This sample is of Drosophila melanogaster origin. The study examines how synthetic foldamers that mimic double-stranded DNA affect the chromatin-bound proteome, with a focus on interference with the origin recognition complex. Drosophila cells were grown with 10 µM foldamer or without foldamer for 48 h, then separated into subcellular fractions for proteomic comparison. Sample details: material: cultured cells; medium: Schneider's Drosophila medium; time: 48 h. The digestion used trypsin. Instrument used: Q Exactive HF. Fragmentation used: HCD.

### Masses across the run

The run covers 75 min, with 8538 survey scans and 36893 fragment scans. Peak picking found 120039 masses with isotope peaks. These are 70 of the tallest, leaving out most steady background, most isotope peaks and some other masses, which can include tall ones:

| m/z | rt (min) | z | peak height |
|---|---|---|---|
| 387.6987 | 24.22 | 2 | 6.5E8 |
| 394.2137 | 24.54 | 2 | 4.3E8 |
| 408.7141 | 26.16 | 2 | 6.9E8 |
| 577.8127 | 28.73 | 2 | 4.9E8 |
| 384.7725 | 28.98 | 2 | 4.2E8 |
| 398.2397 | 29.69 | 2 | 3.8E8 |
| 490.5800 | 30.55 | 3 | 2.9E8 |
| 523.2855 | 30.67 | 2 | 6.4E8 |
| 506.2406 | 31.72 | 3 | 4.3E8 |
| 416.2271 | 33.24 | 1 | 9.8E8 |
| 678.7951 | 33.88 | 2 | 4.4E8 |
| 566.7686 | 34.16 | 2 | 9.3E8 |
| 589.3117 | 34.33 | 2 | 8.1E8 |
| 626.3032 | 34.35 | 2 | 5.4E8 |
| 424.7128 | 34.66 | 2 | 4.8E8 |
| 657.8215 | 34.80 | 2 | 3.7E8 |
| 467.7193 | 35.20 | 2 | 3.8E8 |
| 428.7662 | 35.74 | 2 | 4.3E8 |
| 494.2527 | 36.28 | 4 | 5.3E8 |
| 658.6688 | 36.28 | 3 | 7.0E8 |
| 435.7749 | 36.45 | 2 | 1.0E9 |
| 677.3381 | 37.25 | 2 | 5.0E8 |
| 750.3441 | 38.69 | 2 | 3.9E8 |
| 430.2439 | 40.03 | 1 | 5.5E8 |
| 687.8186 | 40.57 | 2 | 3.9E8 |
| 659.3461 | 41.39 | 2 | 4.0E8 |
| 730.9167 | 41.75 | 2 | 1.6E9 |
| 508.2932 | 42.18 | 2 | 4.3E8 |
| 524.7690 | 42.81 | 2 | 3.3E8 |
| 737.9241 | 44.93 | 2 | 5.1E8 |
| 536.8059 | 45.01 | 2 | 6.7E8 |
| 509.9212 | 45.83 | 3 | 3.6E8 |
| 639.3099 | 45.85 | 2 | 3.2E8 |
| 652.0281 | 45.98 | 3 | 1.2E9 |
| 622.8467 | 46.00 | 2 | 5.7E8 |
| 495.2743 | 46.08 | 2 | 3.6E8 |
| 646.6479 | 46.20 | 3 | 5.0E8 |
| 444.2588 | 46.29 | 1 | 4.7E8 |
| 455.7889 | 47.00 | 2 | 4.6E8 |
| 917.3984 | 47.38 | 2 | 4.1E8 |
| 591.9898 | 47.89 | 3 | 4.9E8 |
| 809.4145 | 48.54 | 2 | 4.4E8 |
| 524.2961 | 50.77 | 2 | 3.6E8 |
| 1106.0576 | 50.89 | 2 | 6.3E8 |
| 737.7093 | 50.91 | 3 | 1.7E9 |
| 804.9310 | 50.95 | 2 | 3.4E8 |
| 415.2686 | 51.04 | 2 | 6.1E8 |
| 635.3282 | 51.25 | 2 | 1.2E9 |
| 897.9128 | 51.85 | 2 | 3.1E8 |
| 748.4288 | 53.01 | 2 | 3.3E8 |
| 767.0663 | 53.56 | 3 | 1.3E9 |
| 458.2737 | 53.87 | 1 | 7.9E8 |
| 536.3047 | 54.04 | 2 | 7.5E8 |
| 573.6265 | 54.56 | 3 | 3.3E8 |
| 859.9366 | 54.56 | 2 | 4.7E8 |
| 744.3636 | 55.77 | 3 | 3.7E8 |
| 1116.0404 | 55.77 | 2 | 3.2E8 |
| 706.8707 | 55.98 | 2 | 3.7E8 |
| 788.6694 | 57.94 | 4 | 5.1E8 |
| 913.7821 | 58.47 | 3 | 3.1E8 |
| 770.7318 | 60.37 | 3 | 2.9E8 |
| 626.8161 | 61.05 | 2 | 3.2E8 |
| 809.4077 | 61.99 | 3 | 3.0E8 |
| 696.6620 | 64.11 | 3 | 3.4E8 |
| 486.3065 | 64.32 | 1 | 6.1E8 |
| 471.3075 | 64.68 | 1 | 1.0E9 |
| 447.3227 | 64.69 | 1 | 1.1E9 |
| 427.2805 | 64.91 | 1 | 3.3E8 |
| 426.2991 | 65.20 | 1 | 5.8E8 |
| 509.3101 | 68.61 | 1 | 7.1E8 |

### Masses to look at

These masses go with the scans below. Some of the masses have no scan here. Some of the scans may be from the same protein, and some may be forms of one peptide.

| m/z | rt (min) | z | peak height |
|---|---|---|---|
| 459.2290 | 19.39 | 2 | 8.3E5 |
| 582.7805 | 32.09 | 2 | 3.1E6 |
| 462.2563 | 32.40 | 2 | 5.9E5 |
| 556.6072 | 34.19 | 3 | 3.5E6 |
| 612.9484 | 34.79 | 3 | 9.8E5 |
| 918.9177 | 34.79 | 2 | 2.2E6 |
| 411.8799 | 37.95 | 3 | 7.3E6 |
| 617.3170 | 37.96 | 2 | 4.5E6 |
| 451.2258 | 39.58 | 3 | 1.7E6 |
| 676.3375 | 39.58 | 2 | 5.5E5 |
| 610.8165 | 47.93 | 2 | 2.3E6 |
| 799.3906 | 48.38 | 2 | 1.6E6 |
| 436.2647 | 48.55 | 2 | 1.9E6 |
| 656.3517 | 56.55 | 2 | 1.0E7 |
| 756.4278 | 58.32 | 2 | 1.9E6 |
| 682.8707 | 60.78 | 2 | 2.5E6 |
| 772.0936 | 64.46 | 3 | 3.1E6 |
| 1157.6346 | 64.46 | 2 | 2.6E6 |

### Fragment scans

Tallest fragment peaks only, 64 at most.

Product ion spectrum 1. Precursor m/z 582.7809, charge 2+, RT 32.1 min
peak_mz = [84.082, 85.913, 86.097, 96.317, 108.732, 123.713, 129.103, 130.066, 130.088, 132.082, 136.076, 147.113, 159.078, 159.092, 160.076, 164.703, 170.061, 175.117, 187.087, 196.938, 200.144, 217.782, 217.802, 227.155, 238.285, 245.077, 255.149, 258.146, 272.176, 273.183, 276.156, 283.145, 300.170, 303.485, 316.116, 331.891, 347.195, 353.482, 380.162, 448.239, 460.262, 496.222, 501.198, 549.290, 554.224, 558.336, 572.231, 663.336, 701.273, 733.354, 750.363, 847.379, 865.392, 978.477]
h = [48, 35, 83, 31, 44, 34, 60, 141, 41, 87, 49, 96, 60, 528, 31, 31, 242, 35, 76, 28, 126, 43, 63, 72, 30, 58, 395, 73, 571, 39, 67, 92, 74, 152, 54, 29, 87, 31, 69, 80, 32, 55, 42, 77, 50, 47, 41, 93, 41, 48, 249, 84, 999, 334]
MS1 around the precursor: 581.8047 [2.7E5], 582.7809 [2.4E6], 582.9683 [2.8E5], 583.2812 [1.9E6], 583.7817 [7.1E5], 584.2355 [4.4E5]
Ion assignments: 147.113 -> y(1) +K; 276.156 -> y(2) +E; 347.195 -> y(3) +A; 448.239 -> y(4) +T; 549.290 -> y(5) +T; 663.336 -> y(6) +N; 750.363 -> y(7) +S; 865.392 -> y(8) +D; 978.477 -> y(9) +L; 300.170 -> b(2) +WL; 129.103 -> y(1)-18; 130.088 -> y(1)-17; 258.146 -> y(2)-18; 847.379 -> y(8)-18; 272.176 -> a(2); 84.082 -> Imm-K-17; 86.097 -> Imm-L/I; 159.092 -> Imm-W
Proposed peptide: WLDSNTTAEK [secure]
Protein: Heat shock protein 68 (Hsp68, O97125) (or a close relative)

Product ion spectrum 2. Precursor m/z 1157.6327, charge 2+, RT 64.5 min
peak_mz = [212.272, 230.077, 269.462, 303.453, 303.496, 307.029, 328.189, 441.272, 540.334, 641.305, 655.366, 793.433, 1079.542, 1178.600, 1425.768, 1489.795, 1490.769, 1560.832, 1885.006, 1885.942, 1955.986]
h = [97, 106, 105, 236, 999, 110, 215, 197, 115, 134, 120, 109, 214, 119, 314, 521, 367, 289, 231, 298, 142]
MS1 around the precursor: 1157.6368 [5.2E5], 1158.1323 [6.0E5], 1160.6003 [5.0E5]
Ion assignments: 1079.542 -> y(11); 1489.795 -> y(15); 1560.832 -> y(16) +A; 328.189 -> b(3) +DVL; 441.272 -> b(4) +L; 540.334 -> b(5) +V; 655.366 -> b(6) +D
Proposed peptide: DVLLVDVAPLSLGIETAGGVM[Oxidation]TK [probable]
Protein: Heat shock protein 68 (Hsp68, O97125) (or a close relative)

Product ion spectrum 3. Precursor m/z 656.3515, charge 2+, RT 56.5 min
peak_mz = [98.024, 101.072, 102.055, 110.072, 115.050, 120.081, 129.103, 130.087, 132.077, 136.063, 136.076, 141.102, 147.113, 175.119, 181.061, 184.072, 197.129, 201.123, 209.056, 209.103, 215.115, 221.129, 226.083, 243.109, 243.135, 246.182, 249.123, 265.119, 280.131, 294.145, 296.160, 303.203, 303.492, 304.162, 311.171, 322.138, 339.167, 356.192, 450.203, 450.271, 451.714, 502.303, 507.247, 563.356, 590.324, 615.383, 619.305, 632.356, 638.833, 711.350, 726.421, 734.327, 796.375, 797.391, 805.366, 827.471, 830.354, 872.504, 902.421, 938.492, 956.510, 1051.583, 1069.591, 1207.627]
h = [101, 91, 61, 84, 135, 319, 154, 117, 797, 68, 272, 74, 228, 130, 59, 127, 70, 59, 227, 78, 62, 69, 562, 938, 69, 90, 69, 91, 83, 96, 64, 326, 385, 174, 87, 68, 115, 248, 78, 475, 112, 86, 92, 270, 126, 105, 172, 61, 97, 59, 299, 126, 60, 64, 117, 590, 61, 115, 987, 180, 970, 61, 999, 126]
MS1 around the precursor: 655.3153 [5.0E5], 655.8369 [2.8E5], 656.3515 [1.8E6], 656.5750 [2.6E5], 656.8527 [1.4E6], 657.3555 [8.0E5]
Ion assignments: 147.113 -> y(1) +K; 246.182 -> y(2) +V; 303.203 -> y(3) +G; 450.271 -> y(4) +F; 563.356 -> y(5) +L; 726.421 -> y(6) +Y; 827.471 -> y(7) +T; 956.510 -> y(8) +E; 1069.591 -> y(9) +L; 243.109 -> b(2) +NQ; 356.192 -> b(3) +L; 129.103 -> y(1)-18; 130.087 -> y(1)-17; 938.492 -> y(8)-18; 1051.583 -> y(9)-18; 590.324 -> y(10)-18^2+; 226.083 -> b(2)-17; 339.167 -> b(3)-17; 215.115 -> a(2); 243.135 -> internal-LE; 265.119 -> internal-TY; 507.247 -> internal-LETY; 101.072 -> Imm-Q; 102.055 -> Imm-E; 120.081 -> Imm-F; 136.076 -> Imm-Y
Proposed peptide: NQLETYLFGVK [secure]
Protein: Heat shock protein 68 (Hsp68, O97125)

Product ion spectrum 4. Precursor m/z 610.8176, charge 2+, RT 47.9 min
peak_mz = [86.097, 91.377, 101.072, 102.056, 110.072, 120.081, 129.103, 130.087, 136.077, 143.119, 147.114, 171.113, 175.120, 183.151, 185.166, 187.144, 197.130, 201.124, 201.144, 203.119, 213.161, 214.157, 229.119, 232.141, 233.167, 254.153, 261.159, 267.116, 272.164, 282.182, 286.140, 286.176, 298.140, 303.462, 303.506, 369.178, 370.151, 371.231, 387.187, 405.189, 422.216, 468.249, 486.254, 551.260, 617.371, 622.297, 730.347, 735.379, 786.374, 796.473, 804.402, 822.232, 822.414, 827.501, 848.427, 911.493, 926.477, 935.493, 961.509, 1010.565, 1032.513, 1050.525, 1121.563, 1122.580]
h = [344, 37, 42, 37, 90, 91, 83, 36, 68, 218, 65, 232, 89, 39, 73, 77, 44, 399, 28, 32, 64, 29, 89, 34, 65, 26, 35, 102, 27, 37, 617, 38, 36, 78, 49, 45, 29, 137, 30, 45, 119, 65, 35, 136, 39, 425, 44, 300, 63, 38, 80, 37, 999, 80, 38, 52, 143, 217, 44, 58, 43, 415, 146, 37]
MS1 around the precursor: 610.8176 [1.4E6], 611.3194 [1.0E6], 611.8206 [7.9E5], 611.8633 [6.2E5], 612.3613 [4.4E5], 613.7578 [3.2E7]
Ion assignments: 175.120 -> y(1) +R; 822.414 -> y(7); 935.493 -> y(8) +L; 468.249 -> y(8)^2+; 1121.563 -> y(10) +EG; 229.119 -> b(2) +VE; 286.140 -> b(3) +G; 804.402 -> y(7)-18; 201.124 -> a(2); 143.119 -> internal-GL-28; 171.113 -> internal-GL; 233.167 -> internal-LF-28; 261.159 -> internal-LF; 86.097 -> Imm-L/I; 102.056 -> Imm-E; 120.081 -> Imm-F
Proposed peptide: VEGLLFSNADR [outside chance]
Protein: Diego, isoform A (dgo, Q7JUF2), if the peptide is right

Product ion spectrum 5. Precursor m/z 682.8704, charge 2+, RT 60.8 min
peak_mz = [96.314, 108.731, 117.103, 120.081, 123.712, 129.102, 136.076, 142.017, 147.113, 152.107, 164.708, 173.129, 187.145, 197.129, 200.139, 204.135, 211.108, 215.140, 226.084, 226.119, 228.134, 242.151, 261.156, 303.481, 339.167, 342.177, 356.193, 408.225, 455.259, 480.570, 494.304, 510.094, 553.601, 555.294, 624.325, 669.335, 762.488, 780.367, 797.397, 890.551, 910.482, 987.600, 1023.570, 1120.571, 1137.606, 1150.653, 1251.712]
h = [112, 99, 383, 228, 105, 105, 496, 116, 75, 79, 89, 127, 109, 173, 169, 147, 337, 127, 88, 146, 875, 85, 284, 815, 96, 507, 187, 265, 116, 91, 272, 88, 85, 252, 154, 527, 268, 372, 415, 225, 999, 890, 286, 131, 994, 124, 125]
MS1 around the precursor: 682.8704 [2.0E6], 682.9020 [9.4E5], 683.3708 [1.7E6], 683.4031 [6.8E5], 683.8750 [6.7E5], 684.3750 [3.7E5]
Ion assignments: 147.113 -> y(1) +K; 204.135 -> y(2) +G; 261.156 -> y(3) +G; 408.225 -> y(4) +F; 555.294 -> y(5) +F; 669.335 -> y(6) +N; 797.397 -> y(7) +Q; 910.482 -> y(8) +L; 1023.570 -> y(9) +L; 1137.606 -> y(10) +N; 228.134 -> b(2) +VQ; 342.177 -> b(3) +N; 455.259 -> b(4) +L; 129.102 -> y(1)-18; 780.367 -> y(7)-17; 1120.571 -> y(10)-17; 211.108 -> b(2)-17; 200.139 -> a(2); 242.151 -> internal-LQ; 356.193 -> internal-QNL; 120.081 -> Imm-F
Proposed peptide: VQNLLQNFFGGK [secure]
Protein: Heat shock protein 68 (Hsp68, O97125)
Further peaks fit a co-eluting peptide: ITYPQTLFLLR/2 at m/z 682.90, with 215.140 -> b(2); 762.488 -> y(6); 890.551 -> y(7); 987.600 -> y(8); 1251.712 -> y(10)

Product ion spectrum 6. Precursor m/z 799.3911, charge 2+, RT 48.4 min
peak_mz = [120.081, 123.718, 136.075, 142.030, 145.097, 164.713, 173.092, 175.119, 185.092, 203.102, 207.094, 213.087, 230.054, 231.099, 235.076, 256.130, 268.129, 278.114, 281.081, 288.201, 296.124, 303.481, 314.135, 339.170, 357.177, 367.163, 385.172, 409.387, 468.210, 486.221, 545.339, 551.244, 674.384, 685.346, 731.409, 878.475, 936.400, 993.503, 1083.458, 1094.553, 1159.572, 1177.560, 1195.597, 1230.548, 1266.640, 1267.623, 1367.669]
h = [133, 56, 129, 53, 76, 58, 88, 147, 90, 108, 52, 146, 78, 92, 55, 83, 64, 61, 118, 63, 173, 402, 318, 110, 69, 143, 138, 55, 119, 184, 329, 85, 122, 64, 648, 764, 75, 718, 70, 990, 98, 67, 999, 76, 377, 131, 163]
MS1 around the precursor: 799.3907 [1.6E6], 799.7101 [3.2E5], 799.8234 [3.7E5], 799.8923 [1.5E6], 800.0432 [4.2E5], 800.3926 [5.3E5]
Ion assignments: 175.119 -> y(1) +R; 288.201 -> y(2) +L; 545.339 -> y(5) +GSL; 674.384 -> y(6) +E; 731.409 -> y(7) +G; 878.475 -> y(8) +F; 993.503 -> y(9) +D; 1094.553 -> y(10) +T; 1195.597 -> y(11) +T; 1266.640 -> y(12) +A; 1367.669 -> y(13) +T; 231.099 -> b(2) +ET; 213.087 -> b(2)-18; 314.135 -> b(3)-18; 385.172 -> b(4)-18; 486.221 -> b(5)-18; 203.102 -> a(2); 145.097 -> internal-TA-28; 173.092 -> internal-TA; 120.081 -> Imm-F
Proposed peptide: ETTATTDFGEGSLLR [secure]
Protein: Heat shock protein 75 kDa, mitochondrial (Trap1, A1Z6L9)

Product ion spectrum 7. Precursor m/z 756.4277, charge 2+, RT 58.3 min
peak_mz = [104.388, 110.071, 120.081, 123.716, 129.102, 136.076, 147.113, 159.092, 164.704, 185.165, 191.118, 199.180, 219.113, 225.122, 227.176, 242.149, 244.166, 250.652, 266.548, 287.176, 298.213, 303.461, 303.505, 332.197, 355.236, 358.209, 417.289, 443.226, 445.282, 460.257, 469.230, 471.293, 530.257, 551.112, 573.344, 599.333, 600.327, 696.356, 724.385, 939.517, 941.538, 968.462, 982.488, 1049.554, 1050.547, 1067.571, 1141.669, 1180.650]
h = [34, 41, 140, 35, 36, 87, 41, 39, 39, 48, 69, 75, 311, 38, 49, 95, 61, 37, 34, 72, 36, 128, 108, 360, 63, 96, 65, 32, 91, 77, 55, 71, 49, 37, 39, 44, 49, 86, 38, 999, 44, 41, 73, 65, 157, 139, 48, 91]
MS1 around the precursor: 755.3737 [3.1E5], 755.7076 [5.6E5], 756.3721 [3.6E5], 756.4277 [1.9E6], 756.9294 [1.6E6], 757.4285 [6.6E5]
Ion assignments: 147.113 -> y(1) +K; 244.166 -> y(2) +P; 358.209 -> y(3) +N; 471.293 -> y(4) +I; 600.327 -> y(5) +E; 939.517 -> y(8) +PEL; 1067.571 -> y(9) +Q; 1180.650 -> y(10) +L; 219.113 -> b(2) +FA; 332.197 -> b(3) +L; 445.282 -> b(4) +L; 573.344 -> b(5) +Q; 129.102 -> y(1)-18; 1049.554 -> y(9)-18; 1050.547 -> y(9)-17; 191.118 -> a(2); 417.289 -> a(4); 199.180 -> internal-LL-28; 227.176 -> internal-LL; 242.149 -> internal-LQ; 298.213 -> internal-ALL; 355.236 -> internal-LLQ; 469.230 -> internal-PELE; 696.356 -> internal-PELEIN; 120.081 -> Imm-F
Proposed peptide: FALLQPELEINPK [secure]
Protein: Heat shock protein 75 kDa, mitochondrial (Trap1, A1Z6L9)

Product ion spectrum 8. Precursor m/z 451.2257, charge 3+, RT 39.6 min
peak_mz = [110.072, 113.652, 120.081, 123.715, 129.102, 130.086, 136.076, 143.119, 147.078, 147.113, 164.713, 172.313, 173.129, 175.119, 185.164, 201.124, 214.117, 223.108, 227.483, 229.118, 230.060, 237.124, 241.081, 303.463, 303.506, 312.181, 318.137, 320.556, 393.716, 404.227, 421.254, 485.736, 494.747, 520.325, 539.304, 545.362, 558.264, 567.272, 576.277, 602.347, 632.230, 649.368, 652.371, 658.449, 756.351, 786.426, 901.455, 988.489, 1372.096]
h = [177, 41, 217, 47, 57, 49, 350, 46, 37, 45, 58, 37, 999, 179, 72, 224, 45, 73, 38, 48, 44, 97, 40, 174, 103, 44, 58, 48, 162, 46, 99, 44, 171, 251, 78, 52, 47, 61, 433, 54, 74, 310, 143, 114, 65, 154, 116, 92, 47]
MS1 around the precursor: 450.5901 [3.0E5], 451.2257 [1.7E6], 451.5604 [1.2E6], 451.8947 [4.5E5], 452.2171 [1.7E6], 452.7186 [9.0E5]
Ion assignments: 175.119 -> y(1) +R; 421.254 -> y(3) +FV; 520.325 -> y(4) +V; 649.368 -> y(5) +E; 786.426 -> y(6) +H; 393.716 -> y(6)^2+; 901.455 -> y(7) +D; 988.489 -> y(8) +S; 494.747 -> y(8)^2+; 576.277 -> y(9)^2+ +Y; 201.124 -> b(2) +SL; 404.227 -> y(3)-17; 485.736 -> y(8)-18^2+; 567.272 -> y(9)-18^2+; 173.129 -> a(2); 229.118 -> internal-EV; 110.072 -> Imm-H; 120.081 -> Imm-F; 136.076 -> Imm-Y
Proposed peptide: SLYSDHEVFVR [secure]
Protein: Heat shock protein 75 kDa, mitochondrial (Trap1, A1Z6L9)

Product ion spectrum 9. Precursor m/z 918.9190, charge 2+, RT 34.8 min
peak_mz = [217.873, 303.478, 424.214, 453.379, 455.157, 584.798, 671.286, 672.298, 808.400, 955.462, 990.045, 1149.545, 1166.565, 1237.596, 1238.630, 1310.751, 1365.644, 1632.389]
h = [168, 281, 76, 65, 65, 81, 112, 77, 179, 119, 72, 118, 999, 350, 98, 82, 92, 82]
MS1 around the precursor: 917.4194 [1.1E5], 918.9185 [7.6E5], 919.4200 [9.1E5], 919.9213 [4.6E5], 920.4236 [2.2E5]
Ion assignments: 424.214 -> y(4); 808.400 -> y(8); 955.462 -> y(9) +F; 1166.565 -> y(11) +PN; 1237.596 -> y(12) +A; 1365.644 -> y(13) +Q; 671.286 -> b(8); 1149.545 -> y(11)-17; 455.157 -> b(6)-17
Proposed peptide: GGGDGQQAPNFGQQAGGYK [probable]
Protein: Heat shock protein 68 (Hsp68, O97125)

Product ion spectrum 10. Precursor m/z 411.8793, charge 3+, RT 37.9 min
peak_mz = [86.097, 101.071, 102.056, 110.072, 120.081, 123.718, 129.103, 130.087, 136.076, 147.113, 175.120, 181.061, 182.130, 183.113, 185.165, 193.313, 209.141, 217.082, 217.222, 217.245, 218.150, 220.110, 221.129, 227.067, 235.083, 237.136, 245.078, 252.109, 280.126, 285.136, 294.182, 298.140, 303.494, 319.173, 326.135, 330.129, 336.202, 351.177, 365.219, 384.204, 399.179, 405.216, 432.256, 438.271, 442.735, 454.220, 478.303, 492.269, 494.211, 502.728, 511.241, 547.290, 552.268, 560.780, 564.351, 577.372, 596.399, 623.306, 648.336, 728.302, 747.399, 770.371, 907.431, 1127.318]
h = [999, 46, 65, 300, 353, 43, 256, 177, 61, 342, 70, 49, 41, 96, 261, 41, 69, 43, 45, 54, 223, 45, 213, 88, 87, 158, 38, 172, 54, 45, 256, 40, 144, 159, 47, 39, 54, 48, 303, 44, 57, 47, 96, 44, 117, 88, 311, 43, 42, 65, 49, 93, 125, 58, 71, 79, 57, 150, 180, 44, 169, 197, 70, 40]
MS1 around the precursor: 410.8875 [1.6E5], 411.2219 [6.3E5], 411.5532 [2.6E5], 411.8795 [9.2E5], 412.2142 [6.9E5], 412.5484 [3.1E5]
Ion assignments: 147.113 -> y(1) +K; 294.182 -> y(2) +F; 552.268 -> y(4) +EE; 623.306 -> y(5) +A; 770.371 -> y(6) +F; 907.431 -> y(7) +H; 454.220 -> y(7)^2+; 511.241 -> y(8)^2+ +N; 560.780 -> y(9)^2+ +V; 129.103 -> y(1)-18; 130.087 -> y(1)-17; 405.216 -> y(3)-18; 502.728 -> y(8)-17^2+; 185.165 -> a(2); 252.109 -> internal-NH; 285.136 -> internal-HF; 330.129 -> internal-AEE; 351.177 -> internal-VNH; 399.179 -> internal-NHF; 86.097 -> Imm-L/I; 102.056 -> Imm-E; 110.072 -> Imm-H; 120.081 -> Imm-F
Proposed peptide: LVNHFAEEFK [secure]
Protein: Heat shock protein 68 (Hsp68, O97125) (or a close relative)

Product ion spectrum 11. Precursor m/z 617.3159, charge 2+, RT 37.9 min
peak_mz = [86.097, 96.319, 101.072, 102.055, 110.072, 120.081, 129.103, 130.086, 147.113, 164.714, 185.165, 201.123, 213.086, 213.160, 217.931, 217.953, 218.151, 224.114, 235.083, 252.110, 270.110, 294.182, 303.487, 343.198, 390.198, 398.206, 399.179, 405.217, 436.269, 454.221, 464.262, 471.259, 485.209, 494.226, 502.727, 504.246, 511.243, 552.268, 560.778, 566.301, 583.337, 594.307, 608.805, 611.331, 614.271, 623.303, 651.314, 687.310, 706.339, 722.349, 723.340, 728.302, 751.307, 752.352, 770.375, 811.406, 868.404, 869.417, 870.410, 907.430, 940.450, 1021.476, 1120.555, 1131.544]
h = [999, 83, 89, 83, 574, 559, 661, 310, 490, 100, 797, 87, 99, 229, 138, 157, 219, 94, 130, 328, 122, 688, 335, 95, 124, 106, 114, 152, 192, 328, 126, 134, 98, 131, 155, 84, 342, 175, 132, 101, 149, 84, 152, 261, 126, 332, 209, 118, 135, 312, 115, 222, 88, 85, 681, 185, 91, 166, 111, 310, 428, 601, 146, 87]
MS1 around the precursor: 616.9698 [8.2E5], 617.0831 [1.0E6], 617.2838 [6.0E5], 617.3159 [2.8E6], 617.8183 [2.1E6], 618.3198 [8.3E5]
Same neutral mass as scan 10, at another charge and at about the same time. The peaks in common include scan 10's y(2), y(4), y(5), y(6), y(7), y(7)^2+, y(8)^2+ and y(9)^2+.
Ion assignments: 147.113 -> y(1) +K; 294.182 -> y(2) +F; 552.268 -> y(4) +EE; 623.303 -> y(5) +A; 770.375 -> y(6) +F; 907.430 -> y(7) +H; 454.221 -> y(7)^2+; 1021.476 -> y(8) +N; 511.243 -> y(8)^2+; 1120.555 -> y(9) +V; 560.778 -> y(9)^2+; 213.160 -> b(2) +LV; 464.262 -> b(4) +NH; 611.331 -> b(5) +F; 811.406 -> b(7) +AE; 940.450 -> b(8) +E; 129.103 -> y(1)-18; 130.086 -> y(1)-17; 405.217 -> y(3)-18; 752.352 -> y(6)-18; 502.727 -> y(8)-17^2+; 594.307 -> b(5)-17; 185.165 -> a(2); 436.269 -> a(4); 583.337 -> a(5); 608.805 -> precursor-17^2+; 224.114 -> internal-NH-28; 252.110 -> internal-NH; 399.179 -> internal-NHF; 86.097 -> Imm-L/I; 102.055 -> Imm-E; 110.072 -> Imm-H; 120.081 -> Imm-F
Proposed peptide: LVNHFAEEFK [secure]
Protein: Heat shock protein 68 (Hsp68, O97125) (or a close relative)
Further peaks fit a co-eluting peptide: IPDGKPENQFAFNGDAK/3 at m/z 616.63, with 218.151 -> y(2); 390.198 -> y(4); 504.246 -> y(5); 651.314 -> y(6); 722.349 -> y(7); 869.417 -> y(8)

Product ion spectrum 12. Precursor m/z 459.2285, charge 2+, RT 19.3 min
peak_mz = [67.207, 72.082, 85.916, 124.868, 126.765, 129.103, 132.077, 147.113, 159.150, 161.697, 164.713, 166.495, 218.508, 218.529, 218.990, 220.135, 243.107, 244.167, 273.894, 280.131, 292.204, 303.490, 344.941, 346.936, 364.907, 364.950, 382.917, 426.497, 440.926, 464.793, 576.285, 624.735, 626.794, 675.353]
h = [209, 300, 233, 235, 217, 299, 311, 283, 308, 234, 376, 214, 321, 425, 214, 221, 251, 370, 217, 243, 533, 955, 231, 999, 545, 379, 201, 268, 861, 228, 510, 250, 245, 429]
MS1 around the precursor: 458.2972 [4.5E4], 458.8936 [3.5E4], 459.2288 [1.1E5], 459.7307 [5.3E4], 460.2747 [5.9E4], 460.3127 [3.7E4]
Ion assignments: 147.113 -> y(1) +K; 244.167 -> y(2) +P; 576.285 -> y(5) +AM[Oxidation]N; 675.353 -> y(6) +V; 243.107 -> b(2) +NQ; 129.103 -> y(1)-18; 280.131 -> y(5)-17^2+; 72.082 -> Imm-V
Proposed peptide: NQVAM[Oxidation]NPK [secure]
Protein: Heat shock protein 68 (Hsp68, O97125)

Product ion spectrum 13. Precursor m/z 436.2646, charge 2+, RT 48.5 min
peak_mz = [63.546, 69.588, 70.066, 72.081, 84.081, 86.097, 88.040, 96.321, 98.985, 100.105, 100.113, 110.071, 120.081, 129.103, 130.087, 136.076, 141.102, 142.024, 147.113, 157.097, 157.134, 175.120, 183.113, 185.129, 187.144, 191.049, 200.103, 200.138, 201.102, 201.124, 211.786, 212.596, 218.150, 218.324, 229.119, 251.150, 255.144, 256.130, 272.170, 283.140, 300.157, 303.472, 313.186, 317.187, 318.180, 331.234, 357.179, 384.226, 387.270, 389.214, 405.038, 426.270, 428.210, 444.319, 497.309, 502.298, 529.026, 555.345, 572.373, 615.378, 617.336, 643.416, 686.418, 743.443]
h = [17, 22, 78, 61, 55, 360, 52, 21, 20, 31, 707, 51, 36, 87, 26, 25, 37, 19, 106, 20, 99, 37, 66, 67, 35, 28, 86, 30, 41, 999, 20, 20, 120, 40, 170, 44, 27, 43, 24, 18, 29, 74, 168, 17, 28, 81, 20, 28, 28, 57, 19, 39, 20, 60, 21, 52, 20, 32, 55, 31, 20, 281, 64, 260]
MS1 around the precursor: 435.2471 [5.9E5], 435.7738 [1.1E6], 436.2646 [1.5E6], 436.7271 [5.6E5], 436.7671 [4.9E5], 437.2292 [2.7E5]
Ion assignments: 147.113 -> y(1) +K; 218.150 -> y(2) +A; 331.234 -> y(3) +I; 444.319 -> y(4) +L; 572.373 -> y(5) +Q; 643.416 -> y(6) +A; 229.119 -> b(2) +DL; 300.157 -> b(3) +A; 428.210 -> b(4) +Q; 129.103 -> y(1)-18; 130.087 -> y(1)-17; 200.138 -> y(2)-18; 555.345 -> y(5)-17; 88.040 -> a(1); 201.124 -> a(2); 157.134 -> internal-LA-28; 185.129 -> internal-LA; 200.103 -> internal-AQ; 313.186 -> internal-LAQ; 426.270 -> internal-LAQL; 84.081 -> Imm-K-17; 86.097 -> Imm-L/I
Proposed peptide: DLAQLIAK [secure]
Protein: Heat shock protein 75 kDa, mitochondrial (Trap1, A1Z6L9)

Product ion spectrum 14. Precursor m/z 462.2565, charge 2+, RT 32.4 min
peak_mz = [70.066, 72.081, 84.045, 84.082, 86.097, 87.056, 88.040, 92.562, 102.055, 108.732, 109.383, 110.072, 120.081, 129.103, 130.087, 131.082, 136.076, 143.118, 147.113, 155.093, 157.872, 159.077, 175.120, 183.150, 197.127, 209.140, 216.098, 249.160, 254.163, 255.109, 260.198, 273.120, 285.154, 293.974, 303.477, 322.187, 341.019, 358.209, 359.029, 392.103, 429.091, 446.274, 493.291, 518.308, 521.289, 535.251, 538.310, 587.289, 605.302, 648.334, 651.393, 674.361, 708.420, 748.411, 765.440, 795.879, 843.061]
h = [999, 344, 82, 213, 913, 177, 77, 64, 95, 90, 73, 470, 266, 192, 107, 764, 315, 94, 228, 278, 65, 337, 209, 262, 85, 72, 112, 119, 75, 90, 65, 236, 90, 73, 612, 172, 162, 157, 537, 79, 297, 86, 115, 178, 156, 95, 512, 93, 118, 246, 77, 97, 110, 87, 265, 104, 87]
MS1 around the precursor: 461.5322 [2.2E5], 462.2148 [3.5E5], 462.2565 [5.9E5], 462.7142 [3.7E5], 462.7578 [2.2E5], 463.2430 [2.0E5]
Ion assignments: 147.113 -> y(1) +K; 535.251 -> y(4) +EQM; 648.334 -> y(5) +L; 518.308 -> b(4); 129.103 -> y(1)-18; 130.087 -> y(1)-17; 84.045 -> Imm-E-18; 84.082 -> Imm-K-17; 86.097 -> Imm-L/I; 102.055 -> Imm-E; 120.081 -> Imm-F
Proposed peptide: KFLEQMK [uncertain]
Protein: Heat shock protein 75 kDa, mitochondrial (Trap1, A1Z6L9), if the peptide is right

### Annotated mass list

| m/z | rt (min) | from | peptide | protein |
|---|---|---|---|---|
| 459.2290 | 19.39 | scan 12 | NQVAM[Oxidation]NPK | Hsp68 |
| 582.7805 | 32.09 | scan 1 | WLDSNTTAEK | Hsp68 (or a close relative) |
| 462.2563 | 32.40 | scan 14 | KFLEQMK (uncertain) | Trap1, if the peptide is right |
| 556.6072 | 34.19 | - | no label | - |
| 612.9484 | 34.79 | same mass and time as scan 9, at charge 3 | GGGDGQQAPNFGQQAGGYK | Hsp68 |
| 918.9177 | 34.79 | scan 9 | GGGDGQQAPNFGQQAGGYK | Hsp68 |
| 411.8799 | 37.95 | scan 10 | LVNHFAEEFK | Hsp68 (or a close relative) |
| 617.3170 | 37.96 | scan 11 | LVNHFAEEFK | Hsp68 (or a close relative) |
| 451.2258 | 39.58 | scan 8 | SLYSDHEVFVR | Trap1 |
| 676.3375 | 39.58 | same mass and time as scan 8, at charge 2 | SLYSDHEVFVR | Trap1 |
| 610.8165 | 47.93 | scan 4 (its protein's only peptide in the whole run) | VEGLLFSNADR (only a guess) | dgo, if the peptide is right (rests on one peptide) |
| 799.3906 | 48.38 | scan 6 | ETTATTDFGEGSLLR | Trap1 |
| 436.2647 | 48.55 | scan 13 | DLAQLIAK | Trap1 |
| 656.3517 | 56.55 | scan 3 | NQLETYLFGVK | Hsp68 |
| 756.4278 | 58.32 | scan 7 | FALLQPELEINPK | Trap1 |
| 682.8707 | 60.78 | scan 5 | VQNLLQNFFGGK | Hsp68 |
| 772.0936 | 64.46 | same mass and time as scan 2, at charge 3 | DVLLVDVAPLSLGIETAGGVM[Oxidation]TK | Hsp68 (or a close relative) |
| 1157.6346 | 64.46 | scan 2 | DVLLVDVAPLSLGIETAGGVM[Oxidation]TK | Hsp68 (or a close relative) |

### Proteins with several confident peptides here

- Scans 1, 2, 3, 5, 9, 10, 11 and 12: 7 peptides of Heat shock protein 68 (Hsp68, O97125). These scans cover residues 54-61, 235-244, 344-355, 388-410, 538-548, 576-585 and 609-627 of its 635 residues. 3 of the peptides could also come from a close relative.
- Scans 6, 7, 8 and 13: 4 peptides of Heat shock protein 75 kDa, mitochondrial (Trap1, A1Z6L9). These scans cover residues 82-92, 549-563, 622-634 and 650-657 of its 691 residues. Scan 14 may belong here too.